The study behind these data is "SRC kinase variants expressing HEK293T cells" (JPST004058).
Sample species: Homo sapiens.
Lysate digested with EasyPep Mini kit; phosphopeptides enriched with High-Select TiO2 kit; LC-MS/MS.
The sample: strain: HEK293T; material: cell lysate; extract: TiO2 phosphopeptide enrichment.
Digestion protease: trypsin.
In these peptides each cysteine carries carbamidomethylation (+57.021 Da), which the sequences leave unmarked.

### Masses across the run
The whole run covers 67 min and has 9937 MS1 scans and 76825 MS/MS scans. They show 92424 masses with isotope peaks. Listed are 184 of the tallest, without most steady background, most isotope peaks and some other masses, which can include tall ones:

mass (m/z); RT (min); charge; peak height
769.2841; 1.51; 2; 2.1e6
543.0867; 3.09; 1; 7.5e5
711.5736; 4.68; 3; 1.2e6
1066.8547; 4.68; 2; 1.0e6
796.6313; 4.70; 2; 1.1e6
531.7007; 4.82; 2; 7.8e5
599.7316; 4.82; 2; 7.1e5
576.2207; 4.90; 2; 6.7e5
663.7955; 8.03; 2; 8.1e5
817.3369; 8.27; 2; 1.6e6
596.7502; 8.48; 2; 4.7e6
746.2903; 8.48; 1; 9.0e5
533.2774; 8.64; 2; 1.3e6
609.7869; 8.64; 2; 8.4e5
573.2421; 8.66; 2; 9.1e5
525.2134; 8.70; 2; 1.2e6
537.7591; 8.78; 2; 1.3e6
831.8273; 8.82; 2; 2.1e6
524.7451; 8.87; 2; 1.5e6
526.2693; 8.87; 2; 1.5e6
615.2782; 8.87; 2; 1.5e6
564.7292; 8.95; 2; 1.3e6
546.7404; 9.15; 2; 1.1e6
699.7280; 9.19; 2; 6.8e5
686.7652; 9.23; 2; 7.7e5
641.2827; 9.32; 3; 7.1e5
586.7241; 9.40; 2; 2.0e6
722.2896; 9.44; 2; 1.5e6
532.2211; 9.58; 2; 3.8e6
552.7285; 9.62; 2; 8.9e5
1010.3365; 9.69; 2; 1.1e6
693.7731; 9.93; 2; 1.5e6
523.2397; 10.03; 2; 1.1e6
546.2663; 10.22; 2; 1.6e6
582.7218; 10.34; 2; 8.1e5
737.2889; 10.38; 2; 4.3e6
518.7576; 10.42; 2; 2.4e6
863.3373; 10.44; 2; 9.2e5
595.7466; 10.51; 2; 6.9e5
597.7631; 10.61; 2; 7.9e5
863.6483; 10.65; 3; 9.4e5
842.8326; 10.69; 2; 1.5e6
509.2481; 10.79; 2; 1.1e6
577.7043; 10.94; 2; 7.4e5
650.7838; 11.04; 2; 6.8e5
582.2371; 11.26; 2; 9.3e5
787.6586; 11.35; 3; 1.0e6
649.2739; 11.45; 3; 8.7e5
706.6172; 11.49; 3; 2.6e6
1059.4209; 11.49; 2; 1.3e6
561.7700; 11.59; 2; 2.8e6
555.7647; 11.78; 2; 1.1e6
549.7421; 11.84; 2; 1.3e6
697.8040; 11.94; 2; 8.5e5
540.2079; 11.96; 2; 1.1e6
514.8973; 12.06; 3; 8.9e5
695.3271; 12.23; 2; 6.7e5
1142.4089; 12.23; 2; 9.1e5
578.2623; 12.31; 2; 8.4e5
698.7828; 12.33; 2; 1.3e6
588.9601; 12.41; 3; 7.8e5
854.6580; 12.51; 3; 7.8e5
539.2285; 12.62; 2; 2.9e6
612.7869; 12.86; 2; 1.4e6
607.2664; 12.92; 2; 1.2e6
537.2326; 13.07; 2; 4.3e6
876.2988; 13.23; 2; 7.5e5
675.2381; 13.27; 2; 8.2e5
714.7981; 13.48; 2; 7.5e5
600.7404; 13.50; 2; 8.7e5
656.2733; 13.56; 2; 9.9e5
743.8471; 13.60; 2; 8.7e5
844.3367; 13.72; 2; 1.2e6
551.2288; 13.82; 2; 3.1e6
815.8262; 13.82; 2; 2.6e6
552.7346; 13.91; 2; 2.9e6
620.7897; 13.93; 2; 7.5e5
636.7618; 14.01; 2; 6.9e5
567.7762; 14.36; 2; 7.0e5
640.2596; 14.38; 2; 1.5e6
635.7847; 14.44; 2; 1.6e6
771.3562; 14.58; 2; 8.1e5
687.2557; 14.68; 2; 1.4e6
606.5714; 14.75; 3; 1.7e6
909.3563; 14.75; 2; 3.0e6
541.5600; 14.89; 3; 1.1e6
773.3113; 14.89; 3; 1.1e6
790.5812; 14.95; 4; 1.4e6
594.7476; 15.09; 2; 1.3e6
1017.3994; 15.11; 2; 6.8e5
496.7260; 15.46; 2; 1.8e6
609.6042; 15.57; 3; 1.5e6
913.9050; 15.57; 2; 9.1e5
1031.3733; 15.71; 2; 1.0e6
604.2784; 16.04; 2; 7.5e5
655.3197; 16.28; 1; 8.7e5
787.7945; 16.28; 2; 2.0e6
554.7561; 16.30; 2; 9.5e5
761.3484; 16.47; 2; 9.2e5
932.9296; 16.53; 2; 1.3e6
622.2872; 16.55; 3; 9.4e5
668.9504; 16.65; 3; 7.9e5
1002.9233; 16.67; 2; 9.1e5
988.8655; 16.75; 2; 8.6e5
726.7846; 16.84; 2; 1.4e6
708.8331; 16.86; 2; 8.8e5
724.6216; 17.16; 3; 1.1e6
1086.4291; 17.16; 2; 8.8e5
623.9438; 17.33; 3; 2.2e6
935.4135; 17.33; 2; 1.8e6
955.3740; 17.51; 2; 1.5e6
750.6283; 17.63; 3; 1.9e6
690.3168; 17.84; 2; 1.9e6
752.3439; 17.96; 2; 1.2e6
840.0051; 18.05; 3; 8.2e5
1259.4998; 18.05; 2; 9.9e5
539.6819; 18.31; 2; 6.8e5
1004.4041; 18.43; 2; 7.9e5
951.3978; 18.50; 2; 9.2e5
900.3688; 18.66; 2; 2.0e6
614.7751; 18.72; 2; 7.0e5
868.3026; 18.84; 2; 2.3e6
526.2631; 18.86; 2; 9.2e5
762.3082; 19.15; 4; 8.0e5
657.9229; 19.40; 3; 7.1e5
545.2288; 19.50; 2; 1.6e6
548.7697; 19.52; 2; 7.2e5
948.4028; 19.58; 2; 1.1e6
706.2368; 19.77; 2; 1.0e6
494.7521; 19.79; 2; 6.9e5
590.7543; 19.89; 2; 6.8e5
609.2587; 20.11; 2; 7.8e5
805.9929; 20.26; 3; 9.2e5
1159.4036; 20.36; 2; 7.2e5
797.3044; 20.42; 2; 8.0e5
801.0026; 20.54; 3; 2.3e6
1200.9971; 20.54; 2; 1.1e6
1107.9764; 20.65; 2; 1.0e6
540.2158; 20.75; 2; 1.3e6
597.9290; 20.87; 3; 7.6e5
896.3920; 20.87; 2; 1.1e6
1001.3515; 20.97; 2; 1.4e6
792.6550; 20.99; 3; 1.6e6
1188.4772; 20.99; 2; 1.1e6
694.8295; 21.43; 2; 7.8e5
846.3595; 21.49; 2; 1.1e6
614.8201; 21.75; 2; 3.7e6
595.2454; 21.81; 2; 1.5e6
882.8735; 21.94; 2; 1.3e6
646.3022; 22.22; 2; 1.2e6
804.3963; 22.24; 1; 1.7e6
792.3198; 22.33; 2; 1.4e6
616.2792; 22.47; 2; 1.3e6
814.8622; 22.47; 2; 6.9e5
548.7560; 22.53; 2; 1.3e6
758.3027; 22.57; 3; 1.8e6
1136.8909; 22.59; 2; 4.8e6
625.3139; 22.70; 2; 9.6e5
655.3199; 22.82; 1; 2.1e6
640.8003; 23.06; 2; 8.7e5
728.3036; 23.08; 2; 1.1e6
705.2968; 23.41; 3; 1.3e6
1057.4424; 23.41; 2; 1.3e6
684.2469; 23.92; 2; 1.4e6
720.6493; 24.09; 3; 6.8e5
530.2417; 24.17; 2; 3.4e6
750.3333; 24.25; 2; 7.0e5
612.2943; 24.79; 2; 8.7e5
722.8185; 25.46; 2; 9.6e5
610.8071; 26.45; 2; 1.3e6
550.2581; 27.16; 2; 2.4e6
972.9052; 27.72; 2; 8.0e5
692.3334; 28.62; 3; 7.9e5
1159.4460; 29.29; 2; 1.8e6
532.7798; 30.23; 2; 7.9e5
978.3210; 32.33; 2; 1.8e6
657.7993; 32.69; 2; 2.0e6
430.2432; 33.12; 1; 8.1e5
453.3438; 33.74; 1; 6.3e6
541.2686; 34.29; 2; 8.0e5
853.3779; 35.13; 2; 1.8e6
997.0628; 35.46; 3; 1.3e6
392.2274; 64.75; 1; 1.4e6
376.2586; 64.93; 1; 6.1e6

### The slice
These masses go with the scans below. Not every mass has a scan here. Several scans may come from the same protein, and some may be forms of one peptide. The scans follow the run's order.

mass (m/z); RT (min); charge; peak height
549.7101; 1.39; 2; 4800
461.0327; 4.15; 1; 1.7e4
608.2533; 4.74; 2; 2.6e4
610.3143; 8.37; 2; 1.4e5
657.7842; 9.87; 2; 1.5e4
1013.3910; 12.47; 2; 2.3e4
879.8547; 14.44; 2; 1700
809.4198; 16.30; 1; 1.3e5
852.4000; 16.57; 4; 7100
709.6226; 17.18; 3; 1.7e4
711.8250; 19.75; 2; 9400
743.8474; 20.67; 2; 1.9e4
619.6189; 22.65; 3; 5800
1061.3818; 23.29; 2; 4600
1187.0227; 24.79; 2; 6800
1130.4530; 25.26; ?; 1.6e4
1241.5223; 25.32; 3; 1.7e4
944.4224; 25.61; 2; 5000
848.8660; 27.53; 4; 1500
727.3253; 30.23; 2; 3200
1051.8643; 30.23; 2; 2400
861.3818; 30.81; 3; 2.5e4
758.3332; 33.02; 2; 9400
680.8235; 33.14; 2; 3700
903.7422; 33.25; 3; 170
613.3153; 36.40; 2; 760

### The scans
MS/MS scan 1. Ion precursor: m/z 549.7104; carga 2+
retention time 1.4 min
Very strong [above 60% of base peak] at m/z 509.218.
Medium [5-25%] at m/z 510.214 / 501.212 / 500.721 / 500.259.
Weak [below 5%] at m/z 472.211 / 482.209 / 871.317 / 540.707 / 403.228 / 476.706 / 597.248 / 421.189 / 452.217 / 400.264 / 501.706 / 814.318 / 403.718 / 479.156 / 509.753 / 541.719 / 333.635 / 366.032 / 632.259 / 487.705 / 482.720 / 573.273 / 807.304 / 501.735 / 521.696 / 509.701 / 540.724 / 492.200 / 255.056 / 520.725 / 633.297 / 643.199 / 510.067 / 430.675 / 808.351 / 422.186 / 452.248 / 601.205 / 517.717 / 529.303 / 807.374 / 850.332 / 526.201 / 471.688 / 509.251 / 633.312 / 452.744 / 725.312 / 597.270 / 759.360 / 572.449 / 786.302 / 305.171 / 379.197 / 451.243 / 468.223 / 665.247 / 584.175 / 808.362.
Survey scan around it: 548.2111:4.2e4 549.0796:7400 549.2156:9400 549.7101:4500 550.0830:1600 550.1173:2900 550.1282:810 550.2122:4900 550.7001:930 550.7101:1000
Putative peptide: GDS[+79.9663]DDEKPR
Match confidence: low
Source protein: Apoptotic chromatin condensation inducer in the nucleus (ACIN1, Q9UKV3), if the peptide is right
Fragment annotation:
- 400.264: y3
- 472.211: y8-98^2+
- 500.721: prec-98^2+
- 529.303: y4
- 540.707: prec-18^2+
- 759.360: y6

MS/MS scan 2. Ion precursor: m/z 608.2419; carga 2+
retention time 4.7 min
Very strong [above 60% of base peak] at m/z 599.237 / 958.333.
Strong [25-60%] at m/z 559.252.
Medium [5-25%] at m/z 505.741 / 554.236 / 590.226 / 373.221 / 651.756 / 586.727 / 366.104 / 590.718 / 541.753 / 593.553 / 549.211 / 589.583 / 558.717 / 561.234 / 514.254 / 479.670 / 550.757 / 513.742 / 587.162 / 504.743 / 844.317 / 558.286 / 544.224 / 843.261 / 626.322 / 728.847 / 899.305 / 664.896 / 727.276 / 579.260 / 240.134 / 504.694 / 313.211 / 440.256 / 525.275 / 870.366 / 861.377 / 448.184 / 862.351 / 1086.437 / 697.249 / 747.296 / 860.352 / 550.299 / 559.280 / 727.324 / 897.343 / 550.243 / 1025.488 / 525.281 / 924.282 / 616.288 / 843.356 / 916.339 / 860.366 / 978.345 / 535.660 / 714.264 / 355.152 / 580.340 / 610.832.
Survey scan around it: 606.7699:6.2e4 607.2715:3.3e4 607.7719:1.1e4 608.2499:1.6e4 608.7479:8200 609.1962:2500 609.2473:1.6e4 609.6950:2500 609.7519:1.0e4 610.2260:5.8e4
Putative peptide: EKDECT[+79.9663]PTR
Match confidence: high
Source protein: U2 snRNP-associated SURP motif-containing protein (U2SURP, O15042)
Fragment annotation:
- 240.134: b2-18
- 373.221: y3
- 479.670: y7^2+
- 554.236: y4
- 559.252: prec-98^2+
- 599.237: prec-18^2+
- 616.288: y5-98
- 697.249: y5-17
- 714.264: y5
- 843.261: b6
- 860.352: y7-98
- 958.333: y7
- 1086.437: y8

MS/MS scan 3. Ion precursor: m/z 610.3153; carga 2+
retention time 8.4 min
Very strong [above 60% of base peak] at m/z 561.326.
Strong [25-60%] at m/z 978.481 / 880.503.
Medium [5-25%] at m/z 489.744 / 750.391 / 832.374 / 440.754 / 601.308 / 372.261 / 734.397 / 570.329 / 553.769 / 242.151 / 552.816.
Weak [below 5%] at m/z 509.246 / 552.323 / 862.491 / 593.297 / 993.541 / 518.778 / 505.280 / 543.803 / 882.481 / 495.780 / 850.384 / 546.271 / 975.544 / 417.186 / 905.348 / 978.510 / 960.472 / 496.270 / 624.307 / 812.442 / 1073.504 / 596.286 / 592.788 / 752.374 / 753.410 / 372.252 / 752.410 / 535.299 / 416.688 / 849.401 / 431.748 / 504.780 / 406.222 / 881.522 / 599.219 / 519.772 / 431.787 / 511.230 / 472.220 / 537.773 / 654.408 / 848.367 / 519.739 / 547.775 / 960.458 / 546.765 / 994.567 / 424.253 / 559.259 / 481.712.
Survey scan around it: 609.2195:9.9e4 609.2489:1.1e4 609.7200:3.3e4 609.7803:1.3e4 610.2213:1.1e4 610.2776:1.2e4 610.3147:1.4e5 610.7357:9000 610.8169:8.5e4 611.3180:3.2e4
Putative peptide: LQPERGS[+79.9663]PKK
Match confidence: high
Source protein: Apoptotic chromatin condensation inducer in the nucleus (ACIN1, Q9UKV3)
Fragment annotation:
- 242.151: b2
- 372.261: y3
- 440.754: y8-98^2+
- 489.744: y8^2+
- 504.780: y9-98^2+
- 553.769: y9^2+
- 561.326: prec-98^2+
- 596.286: y5
- 601.308: prec-18^2+
- 654.408: y6-98
- 750.391: b7-98
- 752.374: y6
- 848.367: b7
- 880.503: y8-98
- 960.472: y8-18
- 975.544: b9-98
- 978.481: y8
- 1073.504: b9

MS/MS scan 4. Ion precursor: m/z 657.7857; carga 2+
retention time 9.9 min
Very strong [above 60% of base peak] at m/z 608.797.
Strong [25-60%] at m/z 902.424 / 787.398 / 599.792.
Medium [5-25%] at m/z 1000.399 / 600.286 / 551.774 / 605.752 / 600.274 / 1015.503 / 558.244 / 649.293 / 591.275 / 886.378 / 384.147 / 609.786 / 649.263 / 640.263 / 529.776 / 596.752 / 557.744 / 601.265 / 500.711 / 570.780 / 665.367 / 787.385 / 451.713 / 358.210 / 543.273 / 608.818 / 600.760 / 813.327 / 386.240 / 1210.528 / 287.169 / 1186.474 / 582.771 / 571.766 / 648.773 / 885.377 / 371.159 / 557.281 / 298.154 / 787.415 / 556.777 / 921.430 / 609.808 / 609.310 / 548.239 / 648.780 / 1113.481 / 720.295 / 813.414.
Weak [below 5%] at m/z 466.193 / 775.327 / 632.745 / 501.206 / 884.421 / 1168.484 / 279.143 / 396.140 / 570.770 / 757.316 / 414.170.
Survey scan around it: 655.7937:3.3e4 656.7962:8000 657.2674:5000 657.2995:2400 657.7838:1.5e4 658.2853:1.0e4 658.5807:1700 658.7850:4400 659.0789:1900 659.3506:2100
Putative peptide: NSLDGS[+79.9663]QEEKK
Match confidence: high
Source protein: Chromodomain-helicase-DNA-binding protein 7 (CHD7, Q9P2D1)
Fragment annotation:
- 287.169: a3
- 386.240: y3-18
- 451.713: y8-98^2+
- 500.711: y8^2+
- 548.239: y9-18^2+
- 551.774: y10-98^2+
- 600.760: y10^2+
- 601.265: y10^2+ 13C
- 608.797: prec-98^2+
- 648.780: prec-18^2+
- 649.263: prec-17^2+
- 787.398: y7-98
- 813.327: b8-98
- 885.377: y7
- 902.424: y8-98
- 1000.399: y8
- 1015.503: y9-98
- 1113.481: y9

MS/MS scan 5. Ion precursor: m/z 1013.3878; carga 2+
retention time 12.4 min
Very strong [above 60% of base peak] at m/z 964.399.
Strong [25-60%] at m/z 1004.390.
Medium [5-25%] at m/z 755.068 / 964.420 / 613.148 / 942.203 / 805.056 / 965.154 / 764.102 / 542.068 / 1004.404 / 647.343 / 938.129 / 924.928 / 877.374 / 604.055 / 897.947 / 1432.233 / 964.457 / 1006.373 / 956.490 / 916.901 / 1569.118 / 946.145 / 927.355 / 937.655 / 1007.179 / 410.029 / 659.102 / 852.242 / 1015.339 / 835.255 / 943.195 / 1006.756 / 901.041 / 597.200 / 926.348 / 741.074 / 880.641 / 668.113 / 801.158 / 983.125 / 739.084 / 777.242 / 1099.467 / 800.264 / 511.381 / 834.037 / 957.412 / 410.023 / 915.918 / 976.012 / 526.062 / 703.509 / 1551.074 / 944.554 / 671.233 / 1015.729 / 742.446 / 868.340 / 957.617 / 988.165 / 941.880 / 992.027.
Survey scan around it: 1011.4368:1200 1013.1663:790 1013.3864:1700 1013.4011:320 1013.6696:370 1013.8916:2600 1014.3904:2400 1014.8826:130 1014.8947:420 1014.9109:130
Putative peptide: SSS[+79.9663]ISEEKGDS[+79.9663]DDEKPR
Match confidence: very low
Could also be: SSSIS[+79.9663]EEKGDS[+79.9663]DDEKPR [very low]; S[+79.9663]SSISEEKGDS[+79.9663]DDEKPR [very low]; SS[+79.9663]SISEEKGDS[+79.9663]DDEKPR [very low]
Source protein: Apoptotic chromatin condensation inducer in the nucleus (ACIN1, Q9UKV3)
Fragment annotation (best match):
- 671.233: b6
- 800.264: b7
- 877.374: y15-98^2+
- 926.348: y7
- 927.355: y7 13C
- 964.399: prec-98^2+
- 1004.390: prec-18^2+

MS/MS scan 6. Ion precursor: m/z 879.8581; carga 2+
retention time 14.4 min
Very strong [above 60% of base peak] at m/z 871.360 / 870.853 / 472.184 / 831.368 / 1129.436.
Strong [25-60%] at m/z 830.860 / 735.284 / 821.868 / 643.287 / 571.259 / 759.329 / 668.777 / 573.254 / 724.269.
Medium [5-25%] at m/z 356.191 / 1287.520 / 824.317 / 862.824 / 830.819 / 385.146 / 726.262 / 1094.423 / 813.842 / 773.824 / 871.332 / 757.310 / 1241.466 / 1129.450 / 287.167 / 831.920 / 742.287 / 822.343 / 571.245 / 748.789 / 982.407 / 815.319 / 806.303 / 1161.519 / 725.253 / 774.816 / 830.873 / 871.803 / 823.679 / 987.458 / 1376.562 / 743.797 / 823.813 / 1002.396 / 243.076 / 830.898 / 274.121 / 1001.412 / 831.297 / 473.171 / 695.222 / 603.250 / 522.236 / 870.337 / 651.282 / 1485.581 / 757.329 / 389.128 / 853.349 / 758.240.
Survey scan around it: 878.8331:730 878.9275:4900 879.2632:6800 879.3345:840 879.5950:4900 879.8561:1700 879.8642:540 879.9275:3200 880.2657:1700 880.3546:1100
Putative peptide: LCNNQEENDAVSS[+79.9663]AK
Match confidence: fairly high
Could also be: LCNNQEENDAVS[+79.9663]SAK [very low]
Source protein: UPF0489 protein C5orf22 (C5orf22, Q49AR2)
Fragment annotation (best match):
- 274.121: b2
- 287.167: y3-98
- 385.146: y3
- 472.184: y4
- 571.245: y5
- 742.287: b6-17
- 757.310: y7
- 830.860: prec-98^2+
- 853.349: y8-18
- 870.337: b7-18
- 870.853: prec-18^2+
- 871.332: prec-17^2+
- 871.360: y8
- 1002.396: b8
- 1129.436: y10
- 1287.520: b11
- 1485.581: y13

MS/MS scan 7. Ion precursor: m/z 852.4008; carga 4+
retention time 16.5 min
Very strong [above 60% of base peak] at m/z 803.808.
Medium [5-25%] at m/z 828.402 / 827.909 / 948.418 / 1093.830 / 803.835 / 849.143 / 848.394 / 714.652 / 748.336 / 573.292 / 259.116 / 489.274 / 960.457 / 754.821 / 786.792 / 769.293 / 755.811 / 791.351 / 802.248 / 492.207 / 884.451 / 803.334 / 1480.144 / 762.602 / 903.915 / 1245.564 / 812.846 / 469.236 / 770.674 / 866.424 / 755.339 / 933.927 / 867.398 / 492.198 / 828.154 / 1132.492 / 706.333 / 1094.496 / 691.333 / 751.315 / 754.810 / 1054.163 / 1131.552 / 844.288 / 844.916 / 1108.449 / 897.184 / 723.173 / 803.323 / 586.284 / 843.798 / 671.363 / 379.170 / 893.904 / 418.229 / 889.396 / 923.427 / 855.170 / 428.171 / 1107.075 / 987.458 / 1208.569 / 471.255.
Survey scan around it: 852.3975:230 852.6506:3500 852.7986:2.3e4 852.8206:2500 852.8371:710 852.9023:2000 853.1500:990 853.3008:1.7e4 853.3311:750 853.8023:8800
Putative peptide: KT[+79.9663]EAPAAPAAQETKSDGAPASDSKPGSSEAAPSSK
Match confidence: very low
Could also be: KTEAPAAPAAQETKS[+79.9663]DGAPASDSKPGSSEAAPSSK [very low]; KTEAPAAPAAQET[+79.9663]KSDGAPASDSKPGSSEAAPSSK [very low]
Source protein: Brain acid soluble protein 1 (BASP1, P80723), if the peptide is right
Fragment annotation (best match):
- 418.229: y4
- 471.255: y5-18
- 489.274: y5
- 573.292: y12^2+
- 827.909: prec-98^4+
- 828.154: prec-98^4+ 13C
- 828.402: y18-18^2+
- 867.398: b17^2+
- 893.904: b18-18^2+
- 923.427: y20^2+
- 1245.564: b12

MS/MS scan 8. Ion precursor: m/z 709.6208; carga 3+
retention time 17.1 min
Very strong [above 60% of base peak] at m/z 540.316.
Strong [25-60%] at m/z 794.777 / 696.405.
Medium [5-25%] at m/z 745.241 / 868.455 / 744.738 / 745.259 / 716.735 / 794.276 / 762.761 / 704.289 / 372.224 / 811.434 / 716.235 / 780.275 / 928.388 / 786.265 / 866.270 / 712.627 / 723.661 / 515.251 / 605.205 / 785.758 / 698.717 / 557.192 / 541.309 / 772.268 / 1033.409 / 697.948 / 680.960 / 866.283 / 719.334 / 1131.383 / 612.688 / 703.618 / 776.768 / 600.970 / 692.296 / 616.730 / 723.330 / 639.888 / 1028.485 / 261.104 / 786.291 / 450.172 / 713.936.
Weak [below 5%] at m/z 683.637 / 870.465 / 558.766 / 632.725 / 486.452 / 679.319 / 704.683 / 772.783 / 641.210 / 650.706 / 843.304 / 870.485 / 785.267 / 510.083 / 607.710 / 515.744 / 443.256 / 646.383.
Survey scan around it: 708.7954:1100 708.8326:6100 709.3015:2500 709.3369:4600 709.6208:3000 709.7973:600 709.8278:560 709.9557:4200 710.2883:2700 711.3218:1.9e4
Putative peptide: QGSEHTY[+79.9663]ESCGDGVPAPQK
Match confidence: medium
Could also be: QGS[+79.9663]EHTYESCGDGVPAPQK [very low]
Source protein: Ubiquitin carboxyl-terminal hydrolase 36 (USP36, Q9P275)
Fragment annotation (best match):
- 372.224: y3
- 540.316: y5
- 696.405: y7
- 703.618: prec-18^3+
- 716.235: b12^2+
- 716.735: b12^2+ 13C
- 744.738: b13^2+
- 745.241: b13^2+ 13C
- 785.267: b14-18^2+
- 785.758: b14-17^2+
- 786.265: b14-17^2+ 13C
- 794.276: b14^2+
- 811.434: y8
- 866.270: b7-17
- 868.455: y9
- 1028.485: y10

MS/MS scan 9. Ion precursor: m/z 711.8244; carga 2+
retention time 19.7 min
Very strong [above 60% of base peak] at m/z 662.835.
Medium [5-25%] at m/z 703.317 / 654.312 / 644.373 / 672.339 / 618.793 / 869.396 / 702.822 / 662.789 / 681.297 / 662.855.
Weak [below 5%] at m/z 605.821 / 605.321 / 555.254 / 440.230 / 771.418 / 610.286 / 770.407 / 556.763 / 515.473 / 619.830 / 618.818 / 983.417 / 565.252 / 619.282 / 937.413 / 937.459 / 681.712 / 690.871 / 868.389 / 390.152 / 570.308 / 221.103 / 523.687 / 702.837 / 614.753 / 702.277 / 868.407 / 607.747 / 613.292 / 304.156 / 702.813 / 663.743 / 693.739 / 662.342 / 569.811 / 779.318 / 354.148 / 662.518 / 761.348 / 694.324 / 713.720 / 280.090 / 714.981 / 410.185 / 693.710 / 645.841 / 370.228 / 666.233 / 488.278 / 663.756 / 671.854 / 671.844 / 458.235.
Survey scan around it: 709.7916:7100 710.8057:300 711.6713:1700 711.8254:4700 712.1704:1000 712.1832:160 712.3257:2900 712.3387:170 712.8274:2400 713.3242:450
Putative peptide: unassigned

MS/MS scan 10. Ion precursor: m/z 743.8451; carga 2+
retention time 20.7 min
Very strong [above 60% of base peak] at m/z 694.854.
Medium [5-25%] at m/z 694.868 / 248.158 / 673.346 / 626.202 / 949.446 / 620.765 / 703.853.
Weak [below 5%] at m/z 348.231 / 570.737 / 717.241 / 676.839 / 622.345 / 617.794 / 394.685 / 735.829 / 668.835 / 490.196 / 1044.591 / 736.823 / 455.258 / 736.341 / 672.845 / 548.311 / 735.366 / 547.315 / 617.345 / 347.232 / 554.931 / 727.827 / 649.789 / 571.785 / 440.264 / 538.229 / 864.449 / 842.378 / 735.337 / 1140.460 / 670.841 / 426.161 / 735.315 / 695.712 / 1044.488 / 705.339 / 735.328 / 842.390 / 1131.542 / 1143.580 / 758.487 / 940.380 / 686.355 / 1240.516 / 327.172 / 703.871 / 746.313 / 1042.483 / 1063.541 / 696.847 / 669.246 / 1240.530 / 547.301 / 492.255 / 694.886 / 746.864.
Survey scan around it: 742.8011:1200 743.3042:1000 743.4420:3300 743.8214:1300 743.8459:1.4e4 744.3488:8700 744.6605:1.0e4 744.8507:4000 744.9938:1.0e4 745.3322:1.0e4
Putative peptide: RTS[+79.9663]LSAEDAEVTK
Match confidence: medium
Could also be: RT[+79.9663]SLSAEDAEVTK [very low]
Source protein: Chromodomain-helicase-DNA-binding protein 7 (CHD7, Q9P2D1)
Fragment annotation (best match):
- 248.158: y2
- 327.172: b3-98
- 347.232: y3
- 440.264: b4-98
- 538.229: b4
- 547.315: y5
- 570.737: b10^2+
- 694.854: prec-98^2+
- 735.328: prec-17^2+
- 735.829: prec-17^2+ 13C
- 842.390: b8-98
- 940.380: b8
- 949.446: y9
- 1042.483: b10-98
- 1131.542: y11-98
- 1140.460: b10

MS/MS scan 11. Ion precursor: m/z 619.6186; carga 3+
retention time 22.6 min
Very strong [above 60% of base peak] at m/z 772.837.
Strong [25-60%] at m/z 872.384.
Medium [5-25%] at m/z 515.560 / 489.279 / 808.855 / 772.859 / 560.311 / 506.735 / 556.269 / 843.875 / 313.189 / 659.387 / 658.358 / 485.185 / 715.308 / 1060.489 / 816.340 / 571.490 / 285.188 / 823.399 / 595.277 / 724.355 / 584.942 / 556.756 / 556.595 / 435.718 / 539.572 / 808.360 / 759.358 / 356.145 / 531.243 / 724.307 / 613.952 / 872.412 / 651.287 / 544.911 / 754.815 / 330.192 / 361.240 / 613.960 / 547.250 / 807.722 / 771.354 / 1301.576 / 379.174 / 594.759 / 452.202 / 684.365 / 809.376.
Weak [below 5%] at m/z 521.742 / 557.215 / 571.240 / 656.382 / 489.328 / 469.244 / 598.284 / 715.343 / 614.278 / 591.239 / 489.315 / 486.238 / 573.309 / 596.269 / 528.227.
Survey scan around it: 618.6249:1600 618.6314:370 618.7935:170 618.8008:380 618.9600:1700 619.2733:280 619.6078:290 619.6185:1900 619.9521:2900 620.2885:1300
Putative peptide: LGAAPEEESAY[+79.9663]VAGEKR
Match confidence: medium
Could also be: LGAAPEEES[+79.9663]AYVAGEKR [very low]
Source protein: NSFL1 cofactor p47 (NSFL1C, Q9UNZ2)
Fragment annotation (best match):
- 313.189: b4
- 330.192: y6^2+
- 356.145: PEE internal
- 485.185: PEEE internal
- 489.279: y4
- 521.742: y9-18^2+
- 560.311: y5
- 595.277: y10^2+
- 613.952: prec-17^3+
- 659.387: y6
- 715.308: y12-18^2+
- 724.307: y12^2+
- 772.837: y13^2+
- 808.360: y14^2+
- 843.875: y15^2+
- 872.384: y16^2+
- 1060.489: y9

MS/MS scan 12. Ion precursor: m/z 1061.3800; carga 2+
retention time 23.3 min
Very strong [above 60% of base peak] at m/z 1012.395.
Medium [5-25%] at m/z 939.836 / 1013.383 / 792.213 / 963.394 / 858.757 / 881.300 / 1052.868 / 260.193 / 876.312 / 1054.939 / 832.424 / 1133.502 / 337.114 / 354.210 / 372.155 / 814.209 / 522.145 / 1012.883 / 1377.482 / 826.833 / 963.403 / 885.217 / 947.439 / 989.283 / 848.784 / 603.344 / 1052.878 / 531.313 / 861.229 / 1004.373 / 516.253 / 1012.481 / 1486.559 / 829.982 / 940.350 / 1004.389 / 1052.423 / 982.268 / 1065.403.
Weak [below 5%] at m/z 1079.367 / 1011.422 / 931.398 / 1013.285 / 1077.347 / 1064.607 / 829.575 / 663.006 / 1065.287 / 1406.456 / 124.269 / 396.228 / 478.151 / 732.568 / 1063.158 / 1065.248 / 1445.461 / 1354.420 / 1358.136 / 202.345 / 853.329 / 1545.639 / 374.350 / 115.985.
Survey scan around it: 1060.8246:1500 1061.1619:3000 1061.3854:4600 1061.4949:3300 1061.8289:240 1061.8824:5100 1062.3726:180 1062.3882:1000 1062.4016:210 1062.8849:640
Putative peptide: DQQPS[+79.9663]GS[+79.9663]EGEDDDAEAALK
Match confidence: fairly high
Source protein: THUMP domain-containing protein 1 (THUMPD1, Q9NXG2)
Fragment annotation:
- 260.193: y2
- 372.155: b3
- 531.313: y5
- 826.833: y16-98^2+
- 939.836: y17^2+
- 947.439: y9
- 989.283: b8
- 1012.395: prec-98^2+
- 1052.868: prec-17^2+
- 1077.347: b10-98
- 1133.502: y11
- 1486.559: y14

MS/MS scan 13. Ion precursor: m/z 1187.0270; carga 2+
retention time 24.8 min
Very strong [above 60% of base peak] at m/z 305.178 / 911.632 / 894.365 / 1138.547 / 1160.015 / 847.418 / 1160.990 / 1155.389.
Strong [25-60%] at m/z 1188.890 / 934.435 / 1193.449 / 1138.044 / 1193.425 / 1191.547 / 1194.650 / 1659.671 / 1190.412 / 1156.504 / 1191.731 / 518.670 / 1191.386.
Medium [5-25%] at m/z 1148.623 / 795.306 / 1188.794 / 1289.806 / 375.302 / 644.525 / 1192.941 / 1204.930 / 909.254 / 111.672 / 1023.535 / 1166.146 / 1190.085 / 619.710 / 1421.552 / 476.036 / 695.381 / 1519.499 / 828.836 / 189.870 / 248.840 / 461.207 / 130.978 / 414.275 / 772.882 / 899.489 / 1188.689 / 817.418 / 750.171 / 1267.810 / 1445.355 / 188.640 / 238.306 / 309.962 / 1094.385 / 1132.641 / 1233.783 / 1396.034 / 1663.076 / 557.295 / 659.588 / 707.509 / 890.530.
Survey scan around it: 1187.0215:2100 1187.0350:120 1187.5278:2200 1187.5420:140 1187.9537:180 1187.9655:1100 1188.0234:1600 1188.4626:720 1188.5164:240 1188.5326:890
Putative peptide: RQDS[+79.9663]DLVQCGVTSPSSAEATGK
Match confidence: low
Source protein: Chromobox protein homolog 8 (CBX8, Q9HC52), if the peptide is right
Fragment annotation:
- 305.178: y3
- 795.306: b6
- 847.418: y9
- 894.365: b7
- 934.435: y10
- 1138.044: prec-98^2+
- 1138.547: prec-98^2+ 13C
- 1421.552: b12-18

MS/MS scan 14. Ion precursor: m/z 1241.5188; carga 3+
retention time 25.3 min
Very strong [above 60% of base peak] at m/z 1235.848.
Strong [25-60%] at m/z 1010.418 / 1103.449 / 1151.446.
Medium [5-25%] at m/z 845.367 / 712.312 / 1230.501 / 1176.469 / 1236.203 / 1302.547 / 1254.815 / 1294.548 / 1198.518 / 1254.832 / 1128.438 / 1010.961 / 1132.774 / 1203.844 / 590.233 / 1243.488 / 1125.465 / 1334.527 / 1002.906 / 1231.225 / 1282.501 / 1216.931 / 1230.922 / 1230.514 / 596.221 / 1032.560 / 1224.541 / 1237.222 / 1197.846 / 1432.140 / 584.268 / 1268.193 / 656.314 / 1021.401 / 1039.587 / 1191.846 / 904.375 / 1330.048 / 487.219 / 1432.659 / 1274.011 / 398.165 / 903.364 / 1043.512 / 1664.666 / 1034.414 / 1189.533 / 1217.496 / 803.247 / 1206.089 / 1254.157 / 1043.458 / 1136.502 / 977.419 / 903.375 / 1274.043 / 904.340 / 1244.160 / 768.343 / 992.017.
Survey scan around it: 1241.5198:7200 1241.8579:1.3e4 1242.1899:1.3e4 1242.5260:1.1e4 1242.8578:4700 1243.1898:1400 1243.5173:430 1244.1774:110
Putative peptide: unknown

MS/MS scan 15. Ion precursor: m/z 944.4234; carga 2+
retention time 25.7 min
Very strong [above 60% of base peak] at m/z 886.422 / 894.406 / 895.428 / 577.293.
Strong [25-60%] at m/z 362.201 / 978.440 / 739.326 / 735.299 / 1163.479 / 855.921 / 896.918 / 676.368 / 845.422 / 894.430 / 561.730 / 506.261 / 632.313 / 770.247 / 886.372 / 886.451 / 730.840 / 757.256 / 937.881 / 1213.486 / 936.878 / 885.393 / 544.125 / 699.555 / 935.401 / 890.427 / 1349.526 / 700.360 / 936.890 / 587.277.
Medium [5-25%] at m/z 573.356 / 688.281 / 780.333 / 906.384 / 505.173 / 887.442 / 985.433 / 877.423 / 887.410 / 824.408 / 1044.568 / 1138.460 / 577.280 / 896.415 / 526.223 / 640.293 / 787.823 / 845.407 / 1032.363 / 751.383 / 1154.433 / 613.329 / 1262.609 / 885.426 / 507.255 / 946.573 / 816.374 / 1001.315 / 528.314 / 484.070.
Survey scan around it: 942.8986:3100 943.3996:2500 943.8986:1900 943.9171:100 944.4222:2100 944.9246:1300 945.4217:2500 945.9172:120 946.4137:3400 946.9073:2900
Putative peptide: SLLNQGSSS[+79.9663]EEVAGSSQK
Match confidence: low
Could also be: SLLNQGSS[+79.9663]SEEVAGSSQK [very low]; SLLNQGS[+79.9663]SSEEVAGSSQK [very low]
Source protein: Trafficking kinesin-binding protein 2 (TRAK2, O60296)
Fragment annotation (best match):
- 362.201: y3
- 506.261: y5
- 577.293: y6
- 613.329: b6
- 676.368: y7
- 700.360: b7
- 787.823: y15^2+
- 895.428: prec-98^2+
- 935.401: prec-18^2+

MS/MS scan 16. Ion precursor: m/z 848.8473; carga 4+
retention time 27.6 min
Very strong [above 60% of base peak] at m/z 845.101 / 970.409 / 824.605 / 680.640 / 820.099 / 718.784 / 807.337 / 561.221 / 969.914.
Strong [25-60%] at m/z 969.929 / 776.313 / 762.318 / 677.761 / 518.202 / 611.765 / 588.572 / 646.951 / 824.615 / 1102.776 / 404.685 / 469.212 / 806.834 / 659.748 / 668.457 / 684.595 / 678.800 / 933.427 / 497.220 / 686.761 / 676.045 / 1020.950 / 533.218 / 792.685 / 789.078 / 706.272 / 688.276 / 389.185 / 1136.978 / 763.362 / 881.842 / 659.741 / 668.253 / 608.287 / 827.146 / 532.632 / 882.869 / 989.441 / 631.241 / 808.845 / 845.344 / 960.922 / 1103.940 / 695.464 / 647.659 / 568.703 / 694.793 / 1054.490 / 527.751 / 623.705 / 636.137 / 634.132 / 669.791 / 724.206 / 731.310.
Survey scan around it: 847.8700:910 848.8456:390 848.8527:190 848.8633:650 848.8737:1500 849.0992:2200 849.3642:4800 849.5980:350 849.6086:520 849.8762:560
Putative peptide: unknown

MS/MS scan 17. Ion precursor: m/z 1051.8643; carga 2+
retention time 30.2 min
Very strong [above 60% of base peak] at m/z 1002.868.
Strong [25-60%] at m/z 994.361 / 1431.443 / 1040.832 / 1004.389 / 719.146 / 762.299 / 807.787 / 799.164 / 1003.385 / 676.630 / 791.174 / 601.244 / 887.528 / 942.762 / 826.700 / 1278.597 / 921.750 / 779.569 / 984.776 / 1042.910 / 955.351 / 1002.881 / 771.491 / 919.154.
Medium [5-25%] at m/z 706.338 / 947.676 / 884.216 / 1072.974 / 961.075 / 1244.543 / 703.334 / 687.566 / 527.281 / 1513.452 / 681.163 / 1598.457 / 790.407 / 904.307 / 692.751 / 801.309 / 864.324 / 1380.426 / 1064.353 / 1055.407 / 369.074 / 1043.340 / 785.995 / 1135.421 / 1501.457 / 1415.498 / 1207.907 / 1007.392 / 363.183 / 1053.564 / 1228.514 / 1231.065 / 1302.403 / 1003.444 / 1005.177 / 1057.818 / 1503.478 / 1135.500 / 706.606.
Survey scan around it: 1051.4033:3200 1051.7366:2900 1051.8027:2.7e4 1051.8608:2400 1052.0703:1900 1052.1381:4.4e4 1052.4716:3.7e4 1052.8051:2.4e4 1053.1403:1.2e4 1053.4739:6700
Putative peptide: DYLLS[+79.9663]ES[+79.9663]EDEGDNDGER
Match confidence: fairly high
Could also be: DY[+79.9663]LLSES[+79.9663]EDEGDNDGER [very low]
Source protein: U3 small nucleolar RNA-associated protein 14 homolog A (UTP14A, Q9BVJ6)
Fragment annotation (best match):
- 703.334: b6-98
- 762.299: y7
- 801.309: b6
- 904.307: y15-17^2+
- 994.361: y16^2+
- 1002.868: prec-98^2+
- 1043.340: prec-17^2+
- 1135.421: y10
- 1302.403: y11
- 1380.426: b11-18
- 1415.498: b12-98
- 1431.443: y12
- 1513.452: b12
- 1598.457: y13

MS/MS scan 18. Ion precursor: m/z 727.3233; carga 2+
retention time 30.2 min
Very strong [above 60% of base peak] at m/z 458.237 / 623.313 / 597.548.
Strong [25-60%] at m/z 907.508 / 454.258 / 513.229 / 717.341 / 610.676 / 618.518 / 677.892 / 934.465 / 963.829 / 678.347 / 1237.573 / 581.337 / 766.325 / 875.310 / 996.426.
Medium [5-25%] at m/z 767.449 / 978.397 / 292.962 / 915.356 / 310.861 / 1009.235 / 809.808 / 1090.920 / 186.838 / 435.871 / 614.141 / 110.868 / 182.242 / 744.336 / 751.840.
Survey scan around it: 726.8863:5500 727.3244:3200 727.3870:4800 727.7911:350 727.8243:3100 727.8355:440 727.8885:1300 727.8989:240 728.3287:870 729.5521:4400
Putative peptide: SEMTAS[+79.9663]PLVGPER
Match confidence: fairly high
Source protein: Serine/threonine-protein kinase MARK1 (MARK1, Q9P0L2)
Fragment annotation:
- 454.258: y9-98^2+
- 458.237: y4
- 678.347: prec-98^2+
- 767.449: y7
- 907.508: y9-98
- 978.397: b9-18
- 996.426: b9
- 1237.573: y11

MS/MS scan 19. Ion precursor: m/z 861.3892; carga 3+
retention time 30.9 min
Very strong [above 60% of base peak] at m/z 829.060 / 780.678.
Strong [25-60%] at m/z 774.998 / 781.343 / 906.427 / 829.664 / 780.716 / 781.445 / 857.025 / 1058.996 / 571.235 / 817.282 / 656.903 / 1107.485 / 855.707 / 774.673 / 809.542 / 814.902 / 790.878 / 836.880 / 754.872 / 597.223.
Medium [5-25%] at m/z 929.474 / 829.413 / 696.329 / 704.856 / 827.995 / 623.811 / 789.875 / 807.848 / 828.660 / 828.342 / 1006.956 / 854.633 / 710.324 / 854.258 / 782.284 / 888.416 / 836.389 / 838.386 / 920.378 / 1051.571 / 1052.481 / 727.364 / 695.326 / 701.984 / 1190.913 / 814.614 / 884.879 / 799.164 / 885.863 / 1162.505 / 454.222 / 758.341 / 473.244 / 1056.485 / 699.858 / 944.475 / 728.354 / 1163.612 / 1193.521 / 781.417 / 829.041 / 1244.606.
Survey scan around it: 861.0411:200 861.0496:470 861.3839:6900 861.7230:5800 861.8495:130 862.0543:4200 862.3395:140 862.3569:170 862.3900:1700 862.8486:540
Putative peptide: LEQTSVRDPS[+79.9663]PEADAPVLGS[+79.9663]PEK
Match confidence: fairly high
Source protein: Protein CASC3 (CASC3, O15234)
Fragment annotation:
- 454.222: b4-18
- 597.223: y5
- 695.326: y13^2+
- 710.324: y6
- 780.678: y21^3+
- 789.875: b15-98^2+
- 838.386: b16-98^2+
- 855.707: prec-17^3+
- 888.416: y8-18
- 906.427: y8
- 929.474: b8
- 944.475: b18-98^2+
- 1006.956: y19-98^2+
- 1056.485: b20-98^2+
- 1193.521: b10

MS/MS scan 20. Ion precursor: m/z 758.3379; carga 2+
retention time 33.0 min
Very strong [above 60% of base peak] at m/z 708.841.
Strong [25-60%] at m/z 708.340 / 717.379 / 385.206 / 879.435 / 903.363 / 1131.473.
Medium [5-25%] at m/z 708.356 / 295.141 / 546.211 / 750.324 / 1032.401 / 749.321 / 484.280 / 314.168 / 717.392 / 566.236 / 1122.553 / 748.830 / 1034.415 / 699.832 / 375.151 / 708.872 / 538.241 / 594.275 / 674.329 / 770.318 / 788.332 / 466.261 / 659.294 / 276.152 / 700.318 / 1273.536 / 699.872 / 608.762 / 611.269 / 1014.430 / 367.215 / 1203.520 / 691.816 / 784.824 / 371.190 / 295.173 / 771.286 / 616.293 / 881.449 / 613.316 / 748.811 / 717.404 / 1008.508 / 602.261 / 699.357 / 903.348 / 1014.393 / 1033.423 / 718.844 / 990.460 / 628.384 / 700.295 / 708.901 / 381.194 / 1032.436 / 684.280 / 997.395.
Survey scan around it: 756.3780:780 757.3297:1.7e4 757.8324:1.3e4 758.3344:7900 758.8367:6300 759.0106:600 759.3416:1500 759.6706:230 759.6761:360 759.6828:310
Putative peptide: ELAAVEDELY[+79.9663]QR
Match confidence: high
Source protein: BRD4-interacting chromatin-remodeling complex-associated protein (BICRA, Q9NZM4)
Fragment annotation:
- 314.168: b3
- 371.190: AAVE internal
- 385.206: b4
- 466.261: b5-18
- 484.280: b5
- 546.211: y3
- 566.236: y8^2+
- 613.316: b6
- 659.294: y4
- 749.321: prec-18^2+
- 770.318: y5-18
- 788.332: y5
- 903.363: y6
- 1014.393: y7-18
- 1032.401: y7
- 1131.473: y8
- 1273.536: y10

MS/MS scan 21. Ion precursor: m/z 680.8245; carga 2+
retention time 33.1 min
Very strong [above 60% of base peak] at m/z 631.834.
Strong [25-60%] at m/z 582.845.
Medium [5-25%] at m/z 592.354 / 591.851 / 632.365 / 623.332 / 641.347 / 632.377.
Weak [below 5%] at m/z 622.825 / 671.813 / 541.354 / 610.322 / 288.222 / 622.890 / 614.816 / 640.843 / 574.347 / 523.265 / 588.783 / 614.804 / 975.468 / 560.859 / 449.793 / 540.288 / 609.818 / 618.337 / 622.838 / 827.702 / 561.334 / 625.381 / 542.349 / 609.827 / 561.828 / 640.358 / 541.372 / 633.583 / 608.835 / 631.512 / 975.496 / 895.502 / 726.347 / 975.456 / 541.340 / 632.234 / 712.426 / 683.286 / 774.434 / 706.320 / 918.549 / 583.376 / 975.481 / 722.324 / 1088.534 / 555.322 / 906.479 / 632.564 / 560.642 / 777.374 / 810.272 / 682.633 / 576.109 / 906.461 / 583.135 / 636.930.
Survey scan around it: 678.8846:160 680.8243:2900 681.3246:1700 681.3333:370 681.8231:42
Putative peptide: SPLRTS[+79.9663]LAS[+79.9663]LR
Match confidence: low
Could also be: S[+79.9663]PLRTSLAS[+79.9663]LR [very low]
Source protein: Junctophilin-1 (JPH1, Q9HDC5), if the peptide is right
Fragment annotation (best match):
- 541.340: y5-98
- 555.322: b5
- 588.783: y9^2+
- 631.834: prec-98^2+
- 671.813: prec-18^2+
- 722.324: b6
- 906.461: b8
- 975.468: b9-98
- 1088.534: b10-98

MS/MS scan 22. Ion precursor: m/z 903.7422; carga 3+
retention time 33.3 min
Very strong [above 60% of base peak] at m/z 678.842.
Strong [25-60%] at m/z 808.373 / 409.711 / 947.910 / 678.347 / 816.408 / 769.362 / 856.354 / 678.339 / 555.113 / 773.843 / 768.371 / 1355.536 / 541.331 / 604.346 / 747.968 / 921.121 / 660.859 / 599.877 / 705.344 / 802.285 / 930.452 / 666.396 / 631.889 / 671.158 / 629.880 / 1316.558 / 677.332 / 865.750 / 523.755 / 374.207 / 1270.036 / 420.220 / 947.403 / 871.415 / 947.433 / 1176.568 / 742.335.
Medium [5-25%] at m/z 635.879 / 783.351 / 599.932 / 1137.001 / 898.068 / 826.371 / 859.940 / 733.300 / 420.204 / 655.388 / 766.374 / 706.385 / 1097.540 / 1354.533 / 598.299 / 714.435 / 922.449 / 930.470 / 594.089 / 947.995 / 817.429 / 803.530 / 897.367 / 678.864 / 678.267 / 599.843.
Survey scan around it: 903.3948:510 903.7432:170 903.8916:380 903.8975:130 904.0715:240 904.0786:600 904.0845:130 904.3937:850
Putative peptide: AVLTS[+79.9663]QKSSEY[+79.9663]PISQNPEGLSADK
Match confidence: very low
Could also be: AVLTS[+79.9663]QKSS[+79.9663]EYPISQNPEGLSADK [very low]; AVLTSQKSS[+79.9663]EY[+79.9663]PISQNPEGLSADK [very low]; AVLTS[+79.9663]QKS[+79.9663]SEYPISQNPEGLSADK [very low]
Source protein: Breast cancer type 1 susceptibility protein (BRCA1, P38398), if the peptide is right
Fragment annotation (best match):
- 420.204: y4
- 678.347: y13^2+
- 773.843: b13-18^2+
- 816.408: y8
- 826.371: b14^2+
- 898.068: prec-17^3+
- 930.452: y9
- 947.403: b16^2+
- 947.910: b16^2+ 13C
- 1137.001: b20-17^2+
- 1270.036: y22^2+
- 1354.533: b11
- 1355.536: b11 13C

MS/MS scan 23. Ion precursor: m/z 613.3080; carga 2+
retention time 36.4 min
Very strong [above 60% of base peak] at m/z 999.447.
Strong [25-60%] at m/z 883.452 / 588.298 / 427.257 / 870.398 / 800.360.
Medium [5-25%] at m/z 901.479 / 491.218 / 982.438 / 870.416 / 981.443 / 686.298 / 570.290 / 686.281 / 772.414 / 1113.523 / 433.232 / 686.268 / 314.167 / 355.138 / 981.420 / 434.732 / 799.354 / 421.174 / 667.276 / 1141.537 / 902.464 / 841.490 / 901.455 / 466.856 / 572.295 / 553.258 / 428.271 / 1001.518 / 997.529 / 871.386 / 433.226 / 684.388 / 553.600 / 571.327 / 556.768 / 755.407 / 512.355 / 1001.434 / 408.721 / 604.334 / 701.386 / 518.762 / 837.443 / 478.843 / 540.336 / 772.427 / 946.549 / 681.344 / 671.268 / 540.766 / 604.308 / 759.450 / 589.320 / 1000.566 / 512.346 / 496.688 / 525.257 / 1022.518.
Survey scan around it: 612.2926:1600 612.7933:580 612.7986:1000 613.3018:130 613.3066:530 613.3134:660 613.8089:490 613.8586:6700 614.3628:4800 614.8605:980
Putative peptide: LLEAISS[+79.9663]LDGK
Match confidence: low
Could also be: LLEAIS[+79.9663]SLDGK [low]
Source protein: U3 small nucleolar RNA-associated protein 14 homolog A (UTP14A, Q9BVJ6)
Fragment annotation (best match):
- 427.257: b4
- 491.218: y9-18^2+
- 512.346: a5
- 540.336: b5
- 556.768: y10^2+
- 588.298: y6-98
- 604.308: prec-18^2+
- 686.281: y6
- 701.386: y7-98
- 772.414: y8-98
- 799.354: y7
- 870.398: y8
- 901.455: y9-98
- 902.464: y9-98 13C
- 981.420: y9-18
- 999.447: y9

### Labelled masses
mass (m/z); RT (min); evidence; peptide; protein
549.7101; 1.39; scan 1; GDS[+79.9663]DDEKPR (uncertain); ACIN1, if the peptide is right
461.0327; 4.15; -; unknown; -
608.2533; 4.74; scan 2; EKDECT[+79.9663]PTR; U2SURP
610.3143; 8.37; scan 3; LQPERGS[+79.9663]PKK; ACIN1
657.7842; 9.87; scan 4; NSLDGS[+79.9663]QEEKK; CHD7
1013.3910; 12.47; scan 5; SSS[+79.9663]ISEEKGDS[+79.9663]DDEKPR (site uncertain); ACIN1
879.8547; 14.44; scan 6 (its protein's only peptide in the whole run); LCNNQEENDAVSS[+79.9663]AK (site uncertain); C5orf22 (rests on one peptide)
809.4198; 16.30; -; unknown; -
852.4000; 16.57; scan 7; KT[+79.9663]EAPAAPAAQETKSDGAPASDSKPGSSEAAPSSK (only a guess); BASP1, if the peptide is right
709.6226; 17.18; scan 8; QGSEHTY[+79.9663]ESCGDGVPAPQK (site uncertain); USP36
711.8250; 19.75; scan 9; unknown; -
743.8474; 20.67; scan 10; RTS[+79.9663]LSAEDAEVTK (site uncertain); CHD7
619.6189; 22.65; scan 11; LGAAPEEESAY[+79.9663]VAGEKR (site uncertain); NSFL1C
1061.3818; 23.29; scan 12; DQQPS[+79.9663]GS[+79.9663]EGEDDDAEAALK; THUMPD1
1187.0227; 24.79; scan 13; RQDS[+79.9663]DLVQCGVTSPSSAEATGK (uncertain); CBX8, if the peptide is right
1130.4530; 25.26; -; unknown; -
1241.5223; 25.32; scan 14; unknown; -
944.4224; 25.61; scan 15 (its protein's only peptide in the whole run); SLLNQGSSS[+79.9663]EEVAGSSQK (site uncertain); TRAK2 (rests on one peptide)
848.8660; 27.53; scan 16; unknown; -
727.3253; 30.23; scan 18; SEMTAS[+79.9663]PLVGPER; MARK1
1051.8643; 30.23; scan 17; DYLLS[+79.9663]ES[+79.9663]EDEGDNDGER (site uncertain); UTP14A
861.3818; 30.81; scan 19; LEQTSVRDPS[+79.9663]PEADAPVLGS[+79.9663]PEK; CASC3
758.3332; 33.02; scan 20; ELAAVEDELY[+79.9663]QR; BICRA
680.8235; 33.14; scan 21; SPLRTS[+79.9663]LAS[+79.9663]LR (only a guess); JPH1, if the peptide is right
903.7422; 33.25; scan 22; AVLTS[+79.9663]QKSSEY[+79.9663]PISQNPEGLSADK (only a guess); BRCA1, if the peptide is right
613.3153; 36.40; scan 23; LLEAISS[+79.9663]LDGK (site uncertain); UTP14A

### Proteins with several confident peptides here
- Scans 3 and 5: 2 peptides of Apoptotic chromatin condensation inducer in the nucleus (ACIN1, Q9UKV3). These scans cover residues 206-222 and 723-732 of its 1341 residues. Scan 1 may belong here too.
- Scans 4 and 10: 2 peptides of Chromodomain-helicase-DNA-binding protein 7 (CHD7, Q9P2D1). These scans cover residues 632-642 and 2531-2543 of its 2997 residues.
- Scans 17 and 23: 2 peptides of U3 small nucleolar RNA-associated protein 14 homolog A (UTP14A, Q9BVJ6). These scans cover residues 25-41 and 46-56 of its 771 residues.